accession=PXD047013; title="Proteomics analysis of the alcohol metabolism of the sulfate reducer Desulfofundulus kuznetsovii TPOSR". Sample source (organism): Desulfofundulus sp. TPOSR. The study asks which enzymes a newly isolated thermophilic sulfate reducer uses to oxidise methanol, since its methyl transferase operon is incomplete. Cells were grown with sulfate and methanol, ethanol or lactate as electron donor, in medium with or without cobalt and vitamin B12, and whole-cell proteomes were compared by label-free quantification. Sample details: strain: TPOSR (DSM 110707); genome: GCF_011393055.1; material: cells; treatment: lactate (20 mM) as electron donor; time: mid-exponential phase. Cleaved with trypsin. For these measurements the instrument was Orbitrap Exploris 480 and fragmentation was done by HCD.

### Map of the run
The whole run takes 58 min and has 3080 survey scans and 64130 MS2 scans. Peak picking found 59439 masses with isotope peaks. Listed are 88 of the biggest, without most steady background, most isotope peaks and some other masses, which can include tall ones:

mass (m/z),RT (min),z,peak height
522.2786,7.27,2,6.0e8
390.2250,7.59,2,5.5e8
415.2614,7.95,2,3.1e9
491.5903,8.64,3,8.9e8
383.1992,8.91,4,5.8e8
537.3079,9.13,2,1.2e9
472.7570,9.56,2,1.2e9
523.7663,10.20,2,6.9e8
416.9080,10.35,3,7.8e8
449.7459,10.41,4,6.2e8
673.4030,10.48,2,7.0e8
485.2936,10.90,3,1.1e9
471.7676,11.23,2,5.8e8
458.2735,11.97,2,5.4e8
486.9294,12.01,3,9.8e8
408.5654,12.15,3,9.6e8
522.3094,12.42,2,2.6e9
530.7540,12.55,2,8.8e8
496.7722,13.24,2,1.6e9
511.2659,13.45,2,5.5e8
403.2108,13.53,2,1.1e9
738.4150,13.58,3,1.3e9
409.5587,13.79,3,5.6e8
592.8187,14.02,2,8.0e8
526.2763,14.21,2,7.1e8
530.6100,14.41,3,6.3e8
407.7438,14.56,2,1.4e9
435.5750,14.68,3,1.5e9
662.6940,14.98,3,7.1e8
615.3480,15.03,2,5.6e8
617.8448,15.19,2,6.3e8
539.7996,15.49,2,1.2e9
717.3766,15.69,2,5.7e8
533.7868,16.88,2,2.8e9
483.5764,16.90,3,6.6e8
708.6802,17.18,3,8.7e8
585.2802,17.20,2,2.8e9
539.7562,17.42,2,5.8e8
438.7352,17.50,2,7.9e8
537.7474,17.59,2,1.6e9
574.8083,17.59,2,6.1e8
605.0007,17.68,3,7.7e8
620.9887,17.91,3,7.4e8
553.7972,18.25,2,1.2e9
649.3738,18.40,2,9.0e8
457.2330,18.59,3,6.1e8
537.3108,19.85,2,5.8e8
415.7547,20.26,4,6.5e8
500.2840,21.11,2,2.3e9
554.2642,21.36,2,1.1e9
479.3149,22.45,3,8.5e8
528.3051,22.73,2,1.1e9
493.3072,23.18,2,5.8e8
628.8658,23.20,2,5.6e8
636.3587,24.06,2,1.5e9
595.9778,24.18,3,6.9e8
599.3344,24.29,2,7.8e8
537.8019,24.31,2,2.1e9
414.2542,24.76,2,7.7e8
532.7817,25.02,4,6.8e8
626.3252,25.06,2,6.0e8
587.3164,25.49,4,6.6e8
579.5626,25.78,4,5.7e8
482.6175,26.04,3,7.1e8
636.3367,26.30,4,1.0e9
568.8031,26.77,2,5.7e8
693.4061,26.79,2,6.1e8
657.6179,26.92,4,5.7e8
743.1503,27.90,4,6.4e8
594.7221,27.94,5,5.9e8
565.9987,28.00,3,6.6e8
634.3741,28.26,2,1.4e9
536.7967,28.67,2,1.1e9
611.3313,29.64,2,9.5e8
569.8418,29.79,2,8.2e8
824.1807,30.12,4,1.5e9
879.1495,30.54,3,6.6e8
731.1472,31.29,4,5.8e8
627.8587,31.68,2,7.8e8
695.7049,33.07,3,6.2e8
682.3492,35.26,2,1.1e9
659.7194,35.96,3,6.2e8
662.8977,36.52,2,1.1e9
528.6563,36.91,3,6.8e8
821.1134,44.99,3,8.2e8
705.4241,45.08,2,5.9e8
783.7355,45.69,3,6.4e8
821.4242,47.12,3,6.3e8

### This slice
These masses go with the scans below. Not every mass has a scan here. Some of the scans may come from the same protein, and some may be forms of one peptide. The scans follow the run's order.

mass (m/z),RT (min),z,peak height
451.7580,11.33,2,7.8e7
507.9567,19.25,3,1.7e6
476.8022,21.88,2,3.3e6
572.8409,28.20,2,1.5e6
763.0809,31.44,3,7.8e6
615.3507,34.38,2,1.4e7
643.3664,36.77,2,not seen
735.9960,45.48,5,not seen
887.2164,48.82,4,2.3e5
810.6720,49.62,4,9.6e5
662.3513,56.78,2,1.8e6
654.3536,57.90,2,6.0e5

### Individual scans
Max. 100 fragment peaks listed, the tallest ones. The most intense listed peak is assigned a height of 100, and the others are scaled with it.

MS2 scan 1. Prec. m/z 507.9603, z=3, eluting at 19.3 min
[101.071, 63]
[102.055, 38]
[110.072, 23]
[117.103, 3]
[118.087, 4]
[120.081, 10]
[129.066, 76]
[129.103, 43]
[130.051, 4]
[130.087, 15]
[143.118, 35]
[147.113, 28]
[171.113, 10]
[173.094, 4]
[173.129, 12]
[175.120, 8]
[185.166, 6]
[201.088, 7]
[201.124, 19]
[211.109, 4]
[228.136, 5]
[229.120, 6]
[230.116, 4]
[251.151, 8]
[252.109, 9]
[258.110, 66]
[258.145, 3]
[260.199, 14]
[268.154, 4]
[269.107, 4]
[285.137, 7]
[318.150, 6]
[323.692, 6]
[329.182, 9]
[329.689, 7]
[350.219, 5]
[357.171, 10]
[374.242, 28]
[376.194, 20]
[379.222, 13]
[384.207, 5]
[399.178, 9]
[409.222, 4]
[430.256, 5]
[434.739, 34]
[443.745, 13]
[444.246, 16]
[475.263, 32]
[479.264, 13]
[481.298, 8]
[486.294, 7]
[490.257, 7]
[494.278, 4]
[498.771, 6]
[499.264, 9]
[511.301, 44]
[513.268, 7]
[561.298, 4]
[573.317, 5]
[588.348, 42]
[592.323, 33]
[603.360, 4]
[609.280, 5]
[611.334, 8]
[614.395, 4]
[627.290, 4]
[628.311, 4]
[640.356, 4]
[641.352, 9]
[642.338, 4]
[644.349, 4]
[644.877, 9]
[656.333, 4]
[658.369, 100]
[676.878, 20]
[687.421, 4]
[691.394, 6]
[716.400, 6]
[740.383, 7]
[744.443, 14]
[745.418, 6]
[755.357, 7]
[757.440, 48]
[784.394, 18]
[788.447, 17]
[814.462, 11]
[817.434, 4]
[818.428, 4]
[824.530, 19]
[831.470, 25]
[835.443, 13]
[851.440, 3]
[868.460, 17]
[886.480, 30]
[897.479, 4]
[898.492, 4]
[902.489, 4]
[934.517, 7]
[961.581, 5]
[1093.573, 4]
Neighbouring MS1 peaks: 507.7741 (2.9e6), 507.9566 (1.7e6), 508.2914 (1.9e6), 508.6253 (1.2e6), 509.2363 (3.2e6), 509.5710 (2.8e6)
Proposed sequence: HLVANGVSGVIVSNR
Estimated probability: 0.90
Identified fragments: [(588.348, "y5"), (592.323, "b6"), (475.263, "y4"), (831.470, "y8"), (110.072, "imm(H)"), (376.194, "y3"), (744.443, "y7"), (835.443, "b9"), (175.120, "y1"), (251.151, "b2"), (934.517, "b10"), (691.394, "b7"), (350.219, "b3"), (494.278, "y10++"), (687.421, "y6"), (817.434, "b9-H2O"), (818.428, "b9-NH3"), (409.222, "b9-H2O++"), (268.154, "b5++")]

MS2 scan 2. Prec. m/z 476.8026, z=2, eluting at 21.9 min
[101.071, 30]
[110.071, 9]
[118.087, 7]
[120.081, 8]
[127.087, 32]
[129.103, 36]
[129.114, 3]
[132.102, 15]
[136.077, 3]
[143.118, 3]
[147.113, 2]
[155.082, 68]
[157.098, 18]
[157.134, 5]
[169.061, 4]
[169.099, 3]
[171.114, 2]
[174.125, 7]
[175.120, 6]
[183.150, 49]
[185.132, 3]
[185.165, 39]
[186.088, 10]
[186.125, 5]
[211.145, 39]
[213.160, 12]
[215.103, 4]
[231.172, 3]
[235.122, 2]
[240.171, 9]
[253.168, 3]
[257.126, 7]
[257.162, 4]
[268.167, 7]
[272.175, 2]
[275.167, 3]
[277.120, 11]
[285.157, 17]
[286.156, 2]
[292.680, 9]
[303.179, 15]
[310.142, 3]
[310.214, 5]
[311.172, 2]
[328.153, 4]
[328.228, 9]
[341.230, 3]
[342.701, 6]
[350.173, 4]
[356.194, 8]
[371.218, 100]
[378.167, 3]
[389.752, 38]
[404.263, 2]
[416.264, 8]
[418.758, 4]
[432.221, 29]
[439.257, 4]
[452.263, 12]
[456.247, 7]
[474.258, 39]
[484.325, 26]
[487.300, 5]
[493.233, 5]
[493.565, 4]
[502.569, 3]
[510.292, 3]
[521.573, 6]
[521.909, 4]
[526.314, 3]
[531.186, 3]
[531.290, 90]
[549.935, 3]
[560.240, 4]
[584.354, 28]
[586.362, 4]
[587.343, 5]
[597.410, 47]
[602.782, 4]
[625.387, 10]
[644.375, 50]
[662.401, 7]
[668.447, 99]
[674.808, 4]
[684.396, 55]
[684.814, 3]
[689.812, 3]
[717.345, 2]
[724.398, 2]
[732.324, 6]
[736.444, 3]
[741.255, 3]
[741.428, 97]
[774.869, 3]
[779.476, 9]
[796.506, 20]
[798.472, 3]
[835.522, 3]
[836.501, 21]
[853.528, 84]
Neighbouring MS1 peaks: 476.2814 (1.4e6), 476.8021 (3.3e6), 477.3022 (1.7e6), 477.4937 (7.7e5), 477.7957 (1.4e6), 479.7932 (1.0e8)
Proposed sequence: VGQAIRPLV
Estimated probability: 0.99
Identified fragments: [(668.447, "y6"), (853.528, "y8"), (597.410, "y5"), (129.103, "a2"), (101.071, "imm(Q)"), (484.325, "y4"), (836.501, "y8-NH3"), (796.506, "y7"), (157.098, "b2"), (285.157, "b3"), (213.160, "y2-H2O"), (625.387, "b6"), (779.476, "y7-NH3"), (328.228, "y3"), (356.194, "b4"), (118.087, "y1"), (257.126, "int(GQA)"), (310.214, "y3-H2O"), (257.162, "a3"), (418.758, "y8-NH3++"), (835.522, "b8"), (231.172, "y2"), (341.230, "int(AIR)"), (129.114, "imm(R)")]

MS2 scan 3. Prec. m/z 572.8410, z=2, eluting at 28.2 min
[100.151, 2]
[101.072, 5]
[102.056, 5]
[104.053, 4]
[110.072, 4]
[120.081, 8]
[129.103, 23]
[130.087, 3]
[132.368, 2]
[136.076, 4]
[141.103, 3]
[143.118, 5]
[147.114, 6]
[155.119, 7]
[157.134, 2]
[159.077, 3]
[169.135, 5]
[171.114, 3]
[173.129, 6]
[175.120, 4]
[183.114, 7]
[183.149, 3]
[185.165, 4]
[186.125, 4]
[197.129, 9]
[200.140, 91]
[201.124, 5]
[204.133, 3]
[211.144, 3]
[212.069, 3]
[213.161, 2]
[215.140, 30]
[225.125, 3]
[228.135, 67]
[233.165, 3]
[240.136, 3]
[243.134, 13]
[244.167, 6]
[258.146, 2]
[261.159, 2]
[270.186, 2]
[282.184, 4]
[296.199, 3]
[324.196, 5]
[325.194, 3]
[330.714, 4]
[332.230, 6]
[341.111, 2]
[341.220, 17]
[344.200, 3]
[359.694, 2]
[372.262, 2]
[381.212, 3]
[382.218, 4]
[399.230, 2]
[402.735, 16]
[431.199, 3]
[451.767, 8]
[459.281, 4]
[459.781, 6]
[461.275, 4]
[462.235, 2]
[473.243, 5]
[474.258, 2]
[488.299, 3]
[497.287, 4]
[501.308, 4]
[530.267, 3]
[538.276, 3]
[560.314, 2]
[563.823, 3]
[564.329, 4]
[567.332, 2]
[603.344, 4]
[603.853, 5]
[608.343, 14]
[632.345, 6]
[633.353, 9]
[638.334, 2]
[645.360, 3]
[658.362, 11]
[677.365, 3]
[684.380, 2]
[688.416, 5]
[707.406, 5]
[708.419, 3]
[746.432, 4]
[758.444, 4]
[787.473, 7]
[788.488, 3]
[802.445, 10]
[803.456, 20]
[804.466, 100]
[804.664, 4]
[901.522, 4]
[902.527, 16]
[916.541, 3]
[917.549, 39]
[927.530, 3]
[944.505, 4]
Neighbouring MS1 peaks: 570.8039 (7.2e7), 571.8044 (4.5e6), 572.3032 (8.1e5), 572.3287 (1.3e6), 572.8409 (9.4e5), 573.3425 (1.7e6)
Proposed sequence: NILPVFEGKK
Estimated probability: 0.99
Identified fragments: [(804.466, "y7"), (200.140, "a2"), (228.135, "b2"), (917.549, "y8"), (129.103, "y1-H2O"), (341.220, "b3"), (402.735, "y7++"), (608.343, "y5"), (658.362, "int(PVFEGK)"), (197.129, "int(PV)"), (120.081, "imm(F)"), (147.114, "y1"), (332.230, "y3"), (707.406, "y6"), (324.196, "b3-NH3"), (102.056, "imm(E)"), (169.135, "int(PV-CO)"), (473.243, "int(PVFE)"), (461.275, "y4"), (186.125, "int(GK)"), (459.281, "y8++"), (564.329, "precursor-NH3++"), (183.149, "int(LP-CO)"), (530.267, "int(PVFEG)"), (130.087, "y1-NH3"), (344.200, "int(PVF)"), (211.144, "int(LP)"), (462.235, "int(FEGK)")]

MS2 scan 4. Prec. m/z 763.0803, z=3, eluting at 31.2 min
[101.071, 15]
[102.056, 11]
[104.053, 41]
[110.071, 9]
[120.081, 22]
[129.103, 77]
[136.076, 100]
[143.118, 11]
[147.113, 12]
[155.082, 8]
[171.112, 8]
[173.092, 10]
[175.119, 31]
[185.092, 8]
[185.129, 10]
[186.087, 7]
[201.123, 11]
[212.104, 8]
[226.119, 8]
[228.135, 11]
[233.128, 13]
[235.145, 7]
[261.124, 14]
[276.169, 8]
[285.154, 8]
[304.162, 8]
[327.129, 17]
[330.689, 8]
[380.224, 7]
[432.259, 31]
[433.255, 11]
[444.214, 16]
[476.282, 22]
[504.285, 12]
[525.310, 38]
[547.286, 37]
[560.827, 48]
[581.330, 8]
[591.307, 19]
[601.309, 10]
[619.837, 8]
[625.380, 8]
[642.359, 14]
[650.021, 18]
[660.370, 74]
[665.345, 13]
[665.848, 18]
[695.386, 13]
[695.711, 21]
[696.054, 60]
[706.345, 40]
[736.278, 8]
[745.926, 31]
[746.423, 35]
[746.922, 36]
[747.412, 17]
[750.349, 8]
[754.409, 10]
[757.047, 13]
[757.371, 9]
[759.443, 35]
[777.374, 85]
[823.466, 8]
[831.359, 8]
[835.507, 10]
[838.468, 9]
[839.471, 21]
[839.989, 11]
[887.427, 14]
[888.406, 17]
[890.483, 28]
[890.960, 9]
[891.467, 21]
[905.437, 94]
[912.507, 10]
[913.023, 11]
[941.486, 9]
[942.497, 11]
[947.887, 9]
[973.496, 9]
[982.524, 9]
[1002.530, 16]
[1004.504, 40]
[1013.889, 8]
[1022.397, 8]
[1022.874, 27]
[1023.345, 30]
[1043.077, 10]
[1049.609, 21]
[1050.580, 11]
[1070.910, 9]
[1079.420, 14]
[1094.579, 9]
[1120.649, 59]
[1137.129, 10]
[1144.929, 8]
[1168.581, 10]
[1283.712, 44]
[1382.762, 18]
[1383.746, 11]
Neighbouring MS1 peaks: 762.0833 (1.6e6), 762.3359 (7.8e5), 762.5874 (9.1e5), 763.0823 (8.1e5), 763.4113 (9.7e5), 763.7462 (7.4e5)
Against scan 2, the neutral mass is about 1334.63 Da heavier. Shared peaks include scan 2's b3, b6 and b8.
Proposed sequence: VGQAIRPLVDAYVQADDTVTR
Estimated probability: 0.99
Identified fragments: [(136.076, "imm(Y)"), (905.437, "y8"), (777.374, "y7"), (129.103, "a2"), (1120.649, "b11"), (560.827, "b11++"), (1283.712, "b12"), (706.345, "y6"), (1004.504, "y9"), (525.310, "b10++"), (746.922, "b14-H2O++"), (175.119, "y1"), (476.282, "y4"), (1049.609, "b10"), (591.307, "y5"), (888.406, "y8-NH3"), (747.412, "b14-NH3++"), (444.214, "y8-H2O++"), (101.071, "imm(Q)"), (887.427, "y8-H2O"), (642.359, "b12++"), (201.123, "int(TV)"), (228.135, "int(VQ)"), (185.129, "int(AI)"), (835.507, "b8"), (1094.579, "y20++"), (625.380, "b6"), (276.169, "y2"), (285.154, "b3"), (186.087, "int(GQ)")]

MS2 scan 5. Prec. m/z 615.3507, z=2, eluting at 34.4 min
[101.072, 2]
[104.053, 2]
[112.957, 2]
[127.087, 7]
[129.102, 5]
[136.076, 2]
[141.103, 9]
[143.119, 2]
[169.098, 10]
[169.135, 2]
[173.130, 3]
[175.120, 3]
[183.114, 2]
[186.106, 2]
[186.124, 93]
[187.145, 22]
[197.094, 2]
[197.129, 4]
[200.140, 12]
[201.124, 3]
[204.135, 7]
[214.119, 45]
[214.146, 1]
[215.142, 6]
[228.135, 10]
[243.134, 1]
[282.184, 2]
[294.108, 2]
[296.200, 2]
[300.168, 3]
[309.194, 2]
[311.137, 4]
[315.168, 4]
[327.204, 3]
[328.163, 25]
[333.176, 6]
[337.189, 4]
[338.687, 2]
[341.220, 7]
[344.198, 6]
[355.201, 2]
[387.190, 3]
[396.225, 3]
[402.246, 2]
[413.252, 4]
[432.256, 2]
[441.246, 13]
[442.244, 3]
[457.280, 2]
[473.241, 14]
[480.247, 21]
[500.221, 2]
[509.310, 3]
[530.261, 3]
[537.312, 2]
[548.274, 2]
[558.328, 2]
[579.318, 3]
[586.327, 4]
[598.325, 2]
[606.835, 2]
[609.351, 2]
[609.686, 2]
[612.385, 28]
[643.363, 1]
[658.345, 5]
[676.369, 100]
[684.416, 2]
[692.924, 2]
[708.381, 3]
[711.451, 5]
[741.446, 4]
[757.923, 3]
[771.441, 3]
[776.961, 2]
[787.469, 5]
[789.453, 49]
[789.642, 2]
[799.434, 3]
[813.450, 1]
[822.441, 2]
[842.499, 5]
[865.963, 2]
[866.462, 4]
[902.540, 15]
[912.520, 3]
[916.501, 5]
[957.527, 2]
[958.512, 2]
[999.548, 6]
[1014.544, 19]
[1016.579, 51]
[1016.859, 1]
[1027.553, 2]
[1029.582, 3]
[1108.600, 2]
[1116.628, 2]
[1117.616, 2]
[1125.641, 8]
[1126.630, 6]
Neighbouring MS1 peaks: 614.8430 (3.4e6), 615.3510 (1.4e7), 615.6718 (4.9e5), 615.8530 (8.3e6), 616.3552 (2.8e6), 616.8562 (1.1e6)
Proposed sequence: NVNILPVFEGK
Estimated probability: 0.99
Identified fragments: [(676.369, "y6"), (186.124, "a2"), (1016.579, "y9"), (789.453, "y7"), (214.119, "b2"), (328.163, "b3"), (480.247, "y4"), (902.540, "y8"), (473.241, "int(PVFE)"), (441.246, "b4"), (200.140, "int(NI-CO)"), (228.135, "int(NI)"), (204.135, "y2"), (341.220, "int(NIL)"), (344.198, "int(PVF)"), (333.176, "y3"), (999.548, "y9-NH3"), (129.102, "y1-H2O"), (197.129, "int(PV)"), (413.252, "a4"), (311.137, "b3-NH3"), (315.168, "y3-H2O"), (579.318, "y5"), (530.261, "int(PVFEG)"), (327.204, "int(VNI)"), (771.441, "y7-H2O"), (300.168, "a3"), (169.135, "int(PV-CO)"), (197.094, "b2-NH3"), (558.328, "y10++"), (606.835, "precursor-NH3++"), (338.687, "y6++"), (457.280, "int(LPVF)")]
Probable co-eluting peptide: TLGDMVPILNR/2 at m/z 614.84, with y1 175.120, b4 387.190, y3 402.246, y5 612.385, y6 711.451, y7 842.499, y8 957.527, y9 1014.544

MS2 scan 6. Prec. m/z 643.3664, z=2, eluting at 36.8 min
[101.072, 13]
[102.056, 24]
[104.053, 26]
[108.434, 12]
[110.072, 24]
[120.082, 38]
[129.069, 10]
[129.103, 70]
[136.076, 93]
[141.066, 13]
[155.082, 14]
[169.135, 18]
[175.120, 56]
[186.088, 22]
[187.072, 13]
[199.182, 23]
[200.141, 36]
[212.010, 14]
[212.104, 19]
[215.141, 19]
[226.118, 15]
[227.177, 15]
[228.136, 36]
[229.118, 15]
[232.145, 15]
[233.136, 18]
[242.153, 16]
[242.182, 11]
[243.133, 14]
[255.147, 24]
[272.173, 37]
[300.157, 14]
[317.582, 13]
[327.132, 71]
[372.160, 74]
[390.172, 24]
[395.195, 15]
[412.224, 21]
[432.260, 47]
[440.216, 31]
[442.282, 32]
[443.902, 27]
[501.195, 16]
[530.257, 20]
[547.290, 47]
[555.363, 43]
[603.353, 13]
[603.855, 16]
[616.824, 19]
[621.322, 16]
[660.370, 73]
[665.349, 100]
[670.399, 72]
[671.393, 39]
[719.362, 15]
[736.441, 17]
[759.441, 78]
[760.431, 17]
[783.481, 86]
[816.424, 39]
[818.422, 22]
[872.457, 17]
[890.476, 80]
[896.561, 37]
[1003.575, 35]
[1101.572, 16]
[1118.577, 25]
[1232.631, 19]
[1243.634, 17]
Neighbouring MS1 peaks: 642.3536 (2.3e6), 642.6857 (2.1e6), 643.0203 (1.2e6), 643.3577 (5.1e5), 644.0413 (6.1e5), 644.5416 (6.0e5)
Proposed sequence: ELM[+15.9949]IIDIAVPR
Estimated probability: 0.99
Identified fragments: [(783.481, "y7"), (372.160, "b3-H2O"), (670.399, "y6"), (175.120, "y1"), (555.363, "y5"), (272.173, "y2"), (896.561, "y8"), (442.282, "y4"), (104.053, "imm(M)"), (102.056, "a1"), (255.147, "y2-NH3"), (390.172, "b3"), (215.141, "a2"), (243.133, "b2"), (300.157, "int(DIA)")]

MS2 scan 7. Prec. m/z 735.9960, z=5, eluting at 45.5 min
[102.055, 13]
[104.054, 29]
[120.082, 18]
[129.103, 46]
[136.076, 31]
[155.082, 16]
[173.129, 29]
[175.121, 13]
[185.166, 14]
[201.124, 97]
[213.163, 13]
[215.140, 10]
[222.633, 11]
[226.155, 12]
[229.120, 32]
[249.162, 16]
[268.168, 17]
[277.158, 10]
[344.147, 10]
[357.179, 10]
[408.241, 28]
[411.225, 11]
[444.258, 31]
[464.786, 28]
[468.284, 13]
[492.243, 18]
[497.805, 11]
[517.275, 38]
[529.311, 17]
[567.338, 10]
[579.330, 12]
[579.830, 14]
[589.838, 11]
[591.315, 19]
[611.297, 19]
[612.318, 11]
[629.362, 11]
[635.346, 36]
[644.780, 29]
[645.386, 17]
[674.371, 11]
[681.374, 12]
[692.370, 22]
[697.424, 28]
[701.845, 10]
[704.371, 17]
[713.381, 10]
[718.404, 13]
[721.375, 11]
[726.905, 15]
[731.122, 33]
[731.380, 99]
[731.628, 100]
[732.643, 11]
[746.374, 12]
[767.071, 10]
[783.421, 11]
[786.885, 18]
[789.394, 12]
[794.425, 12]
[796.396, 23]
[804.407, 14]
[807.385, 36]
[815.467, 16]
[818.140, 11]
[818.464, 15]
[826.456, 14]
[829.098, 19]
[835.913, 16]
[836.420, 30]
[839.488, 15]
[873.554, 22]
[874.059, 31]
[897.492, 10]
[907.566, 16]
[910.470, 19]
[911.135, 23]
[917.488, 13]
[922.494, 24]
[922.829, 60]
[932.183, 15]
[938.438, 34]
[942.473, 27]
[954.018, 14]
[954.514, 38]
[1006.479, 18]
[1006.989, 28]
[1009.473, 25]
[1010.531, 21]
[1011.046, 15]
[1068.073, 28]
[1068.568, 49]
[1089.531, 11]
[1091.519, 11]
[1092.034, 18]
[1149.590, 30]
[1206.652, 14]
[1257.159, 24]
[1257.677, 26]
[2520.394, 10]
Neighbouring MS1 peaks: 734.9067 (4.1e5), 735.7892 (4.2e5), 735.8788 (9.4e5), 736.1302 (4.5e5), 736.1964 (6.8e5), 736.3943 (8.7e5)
Proposed sequence: DIDPAVGQLPGVTLYDIDDLQ[+0.9840]QVVDHNLAQRKK with an M+1 precursor
Estimated probability: 0.65
Other candidates: DIDPAVGQLPGVTLYDIDDLQQ[+0.9840]VVDHNLAQRKK with an M+1 precursor - 0.15; DIDPAVGQLPGVTLYDIDDLQQVVDHN[+0.9840]LAQRKK with an M+1 precursor - 0.05; something unlisted - 0.15
Identified fragments for the leading candidate: [(201.124, "a2"), (922.829, "y24+++"), (1068.568, "y18++"), (129.103, "y1-H2O"), (954.514, "y16++"), (229.120, "b2"), (136.076, "imm(Y)"), (1149.590, "y31+++"), (1257.159, "y21++"), (796.396, "b8"), (611.297, "b6"), (268.168, "int(PAV)"), (645.386, "y11-H2O++"), (839.488, "y14++"), (1011.046, "y17++"), (1206.652, "y20++"), (468.284, "int(PGVTL)"), (718.404, "y12++"), (674.371, "y17+++"), (497.805, "y8++"), (357.179, "int(Q[+0.9840]QV)"), (344.147, "b3"), (767.071, "y19+++")]

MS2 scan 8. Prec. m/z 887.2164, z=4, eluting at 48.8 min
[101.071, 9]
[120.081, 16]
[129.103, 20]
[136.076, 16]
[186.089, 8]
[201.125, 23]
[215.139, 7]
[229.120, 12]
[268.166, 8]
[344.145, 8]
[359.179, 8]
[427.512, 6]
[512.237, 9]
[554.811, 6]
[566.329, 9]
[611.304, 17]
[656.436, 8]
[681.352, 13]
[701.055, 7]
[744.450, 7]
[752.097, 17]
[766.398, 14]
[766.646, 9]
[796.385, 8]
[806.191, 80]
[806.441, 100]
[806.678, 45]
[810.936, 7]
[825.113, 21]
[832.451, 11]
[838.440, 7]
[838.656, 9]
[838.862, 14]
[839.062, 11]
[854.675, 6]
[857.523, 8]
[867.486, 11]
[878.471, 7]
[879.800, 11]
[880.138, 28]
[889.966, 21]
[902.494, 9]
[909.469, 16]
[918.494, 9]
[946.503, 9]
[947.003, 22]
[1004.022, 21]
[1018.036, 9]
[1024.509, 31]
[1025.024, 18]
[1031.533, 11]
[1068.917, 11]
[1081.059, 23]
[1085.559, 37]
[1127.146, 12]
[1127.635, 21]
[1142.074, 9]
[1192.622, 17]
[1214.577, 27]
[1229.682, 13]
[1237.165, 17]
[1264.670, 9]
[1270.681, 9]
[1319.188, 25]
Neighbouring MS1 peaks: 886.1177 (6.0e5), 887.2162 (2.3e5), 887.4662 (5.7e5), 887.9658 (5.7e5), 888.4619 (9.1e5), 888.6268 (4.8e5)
Proposed sequence: DIDPAVGQLPGVTLYDIDDLQQVVDHNLAQRK
Estimated probability: 0.90
Identified fragments: [(1085.559, "y18++"), (880.138, "y23+++ isotope"), (1319.188, "y23++"), (201.125, "a2"), (1004.022, "y17++"), (889.966, "y15++"), (129.103, "y1-H2O"), (611.304, "b6"), (1192.622, "y20++"), (136.076, "imm(Y)"), (909.469, "b9"), (229.120, "b2"), (879.800, "y23+++"), (832.451, "y14++"), (101.071, "imm(Q)"), (1270.681, "y22++"), (946.503, "y16++"), (566.329, "int(PAVGQL)"), (512.237, "b5"), (1142.074, "y19++"), (344.145, "b3"), (796.385, "b8"), (268.166, "int(PAV)")]

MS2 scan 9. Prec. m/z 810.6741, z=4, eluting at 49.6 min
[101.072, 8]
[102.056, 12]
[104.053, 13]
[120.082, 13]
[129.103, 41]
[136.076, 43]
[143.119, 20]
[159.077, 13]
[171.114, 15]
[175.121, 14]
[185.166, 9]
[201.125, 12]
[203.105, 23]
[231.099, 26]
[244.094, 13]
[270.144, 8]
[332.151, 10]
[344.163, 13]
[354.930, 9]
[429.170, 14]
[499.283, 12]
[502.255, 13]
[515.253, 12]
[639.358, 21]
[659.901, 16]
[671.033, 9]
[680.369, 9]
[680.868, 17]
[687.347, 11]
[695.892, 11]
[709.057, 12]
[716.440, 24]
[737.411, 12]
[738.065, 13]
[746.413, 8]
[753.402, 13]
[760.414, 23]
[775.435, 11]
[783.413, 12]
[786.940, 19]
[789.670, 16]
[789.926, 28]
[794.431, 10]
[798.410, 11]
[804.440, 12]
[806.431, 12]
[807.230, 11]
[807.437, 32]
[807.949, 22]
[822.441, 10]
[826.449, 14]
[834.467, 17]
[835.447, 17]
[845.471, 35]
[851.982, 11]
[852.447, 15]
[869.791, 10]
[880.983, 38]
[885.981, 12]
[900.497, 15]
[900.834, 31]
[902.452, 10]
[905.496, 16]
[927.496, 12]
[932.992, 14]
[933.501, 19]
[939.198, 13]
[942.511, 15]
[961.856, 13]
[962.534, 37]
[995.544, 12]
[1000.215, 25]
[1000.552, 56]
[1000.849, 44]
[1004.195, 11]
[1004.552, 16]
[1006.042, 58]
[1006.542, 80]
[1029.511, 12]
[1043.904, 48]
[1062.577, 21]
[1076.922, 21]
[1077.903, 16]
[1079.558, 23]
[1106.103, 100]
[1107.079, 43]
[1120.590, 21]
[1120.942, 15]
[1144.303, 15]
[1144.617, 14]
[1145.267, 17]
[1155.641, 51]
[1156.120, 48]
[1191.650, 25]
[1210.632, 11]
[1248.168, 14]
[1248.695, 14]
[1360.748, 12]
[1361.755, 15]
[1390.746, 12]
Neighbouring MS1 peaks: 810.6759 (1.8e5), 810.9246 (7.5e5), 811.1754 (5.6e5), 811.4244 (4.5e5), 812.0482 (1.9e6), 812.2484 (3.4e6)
Proposed sequence: TETGIDQNAVSISYAAVELAKQQFKDLSGR
Estimated probability: 0.99
Identified fragments: [(1106.103, "y20++"), (1006.542, "y18++ isotope"), (1006.042, "y18++"), (1155.641, "y21++"), (136.076, "imm(Y)"), (880.983, "y16++"), (962.534, "y17++"), (845.471, "y15++"), (231.099, "b2"), (203.105, "a2"), (760.414, "y13++"), (639.358, "y11++"), (1062.577, "y19++"), (933.501, "y8-NH3"), (175.121, "y1"), (1248.168, "y23++"), (502.255, "b5"), (120.082, "imm(F)"), (806.431, "precursor-NH3++++"), (1029.511, "b10"), (804.440, "y7-H2O"), (102.056, "imm(E)"), (695.892, "y12++"), (794.431, "y22+++"), (822.441, "y7"), (332.151, "b3"), (671.033, "y18+++"), (101.072, "imm(Q)")]

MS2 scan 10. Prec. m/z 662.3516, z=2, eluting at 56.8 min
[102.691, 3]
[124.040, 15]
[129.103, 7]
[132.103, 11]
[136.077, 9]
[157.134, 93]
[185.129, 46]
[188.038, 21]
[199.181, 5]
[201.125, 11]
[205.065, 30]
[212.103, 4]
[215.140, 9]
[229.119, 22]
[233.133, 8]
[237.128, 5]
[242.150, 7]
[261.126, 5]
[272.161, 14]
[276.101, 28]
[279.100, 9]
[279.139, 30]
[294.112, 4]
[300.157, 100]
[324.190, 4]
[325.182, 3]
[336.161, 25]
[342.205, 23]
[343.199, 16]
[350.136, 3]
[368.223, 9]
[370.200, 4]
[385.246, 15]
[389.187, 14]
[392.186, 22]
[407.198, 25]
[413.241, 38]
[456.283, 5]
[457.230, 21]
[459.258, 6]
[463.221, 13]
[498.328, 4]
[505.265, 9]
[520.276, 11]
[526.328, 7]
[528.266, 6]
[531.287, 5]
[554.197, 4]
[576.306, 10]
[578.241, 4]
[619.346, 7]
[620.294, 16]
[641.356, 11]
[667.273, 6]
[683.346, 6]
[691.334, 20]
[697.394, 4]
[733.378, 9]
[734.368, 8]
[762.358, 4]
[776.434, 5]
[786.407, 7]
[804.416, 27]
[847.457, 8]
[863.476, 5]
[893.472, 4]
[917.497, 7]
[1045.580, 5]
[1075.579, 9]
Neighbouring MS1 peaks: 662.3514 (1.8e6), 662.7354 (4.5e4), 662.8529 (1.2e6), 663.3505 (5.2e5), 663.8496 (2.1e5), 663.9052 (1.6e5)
Proposed sequence: AIDLLDYIAGM[+15.9949]L
Estimated probability: 0.99
Identified fragments: [(300.157, "b3"), (157.134, "a2"), (185.129, "b2"), (413.241, "b4"), (279.139, "y2"), (205.065, "int(GM[+15.9949])"), (276.101, "int(AGM[+15.9949])"), (804.416, "b7"), (336.161, "y3"), (407.198, "y4"), (342.205, "int(IDL)"), (392.186, "int(LDY)"), (229.119, "int(ID)"), (457.230, "int(DLLD)"), (343.199, "y4-CH4SO"), (385.246, "a4"), (272.161, "a3"), (389.187, "y4-H2O"), (463.221, "int(DYIA)"), (520.276, "y5"), (641.356, "b6"), (201.125, "int(ID-CO)"), (132.103, "y1"), (1075.579, "y10-CH4SO"), (505.265, "int(LLDY)"), (136.077, "imm(Y)"), (215.140, "y2-CH4SO"), (279.100, "int(DY)"), (847.457, "y8-CH4SO"), (526.328, "b5"), (619.346, "y6-CH4SO"), (917.497, "b8"), (786.407, "b7-H2O"), (242.150, "int(IAG)"), (683.346, "y6"), (261.126, "y2-H2O"), (456.283, "y5-CH4SO"), (498.328, "a5")]

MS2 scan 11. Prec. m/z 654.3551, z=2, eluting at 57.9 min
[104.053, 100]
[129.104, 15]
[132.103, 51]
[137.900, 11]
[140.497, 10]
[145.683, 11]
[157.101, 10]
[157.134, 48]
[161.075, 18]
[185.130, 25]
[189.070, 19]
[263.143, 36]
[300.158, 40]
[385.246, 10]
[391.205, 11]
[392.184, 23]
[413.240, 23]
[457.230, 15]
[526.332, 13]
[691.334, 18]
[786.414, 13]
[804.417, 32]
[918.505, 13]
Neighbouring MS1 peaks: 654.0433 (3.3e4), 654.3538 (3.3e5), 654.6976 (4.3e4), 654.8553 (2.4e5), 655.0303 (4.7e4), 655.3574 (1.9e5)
Against scan 10, the neutral mass is about 15.99 Da lighter. Recurring here: scan 10's b2, b3, b4, b5, b7 and y1. Moved by the same mass: that scan's y2 to 263.143, y4 to 391.205.
Proposed sequence: AIDLLDYIAGML
Estimated probability: 0.99
Identified fragments: [(104.053, "imm(M)"), (132.103, "y1"), (157.134, "a2"), (300.158, "b3"), (263.143, "y2"), (804.417, "b7"), (185.130, "b2"), (413.240, "b4"), (392.184, "int(LDY)"), (189.070, "int(GM)"), (161.075, "int(GM-CO)"), (457.230, "int(DLLD)"), (526.332, "b5"), (786.414, "b7-H2O"), (391.205, "y4"), (385.246, "a4")]

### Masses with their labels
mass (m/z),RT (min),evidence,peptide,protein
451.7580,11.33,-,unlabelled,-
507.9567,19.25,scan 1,HLVANGVSGVIVSNR,hemA
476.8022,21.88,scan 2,VGQAIRPLV,CBS domain-containing protein (A0A1M6D8U4)
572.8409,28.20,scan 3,NILPVFEGKK,CBS domain-containing protein (A0A1M6D8U4)
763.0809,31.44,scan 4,VGQAIRPLVDAYVQADDTVTR,CBS domain-containing protein (A0A1M6D8U4)
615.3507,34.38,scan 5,NVNILPVFEGK,CBS domain-containing protein (A0A1M6D8U4)
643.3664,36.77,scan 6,ELM[+15.9949]IIDIAVPR,hemA
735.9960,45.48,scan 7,DIDPAVGQLPGVTLYDIDDLQ[+0.9840]QVVDHNLAQRKK with an M+1 precursor (uncertain),hemA
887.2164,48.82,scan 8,DIDPAVGQLPGVTLYDIDDLQQVVDHNLAQRK,hemA
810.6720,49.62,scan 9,TETGIDQNAVSISYAAVELAKQQFKDLSGR,hemA
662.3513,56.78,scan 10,AIDLLDYIAGM[+15.9949]L,CBS domain-containing protein (A0A1M6D8U4)
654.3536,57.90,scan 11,AIDLLDYIAGML,CBS domain-containing protein (A0A1M6D8U4)

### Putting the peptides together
- Scans 1, 6, 7, 8 and 9: 5 peptides of Glutamyl-tRNA reductase (hemA, A0A1M6L6Y1, Desulfofundulus thermosubterraneus). These scans cover residues 154-183, 200-214 and 273-316 of its 441 residues.
- Scans 2, 3, 4, 5, 10 and 11: 5 peptides of CBS domain-containing protein (SAMN02745219_00863, A0A1M6D8U4, Desulfofundulus thermosubterraneus). These scans cover residues 108-128, 137-148 and 155-166 of its 166 residues.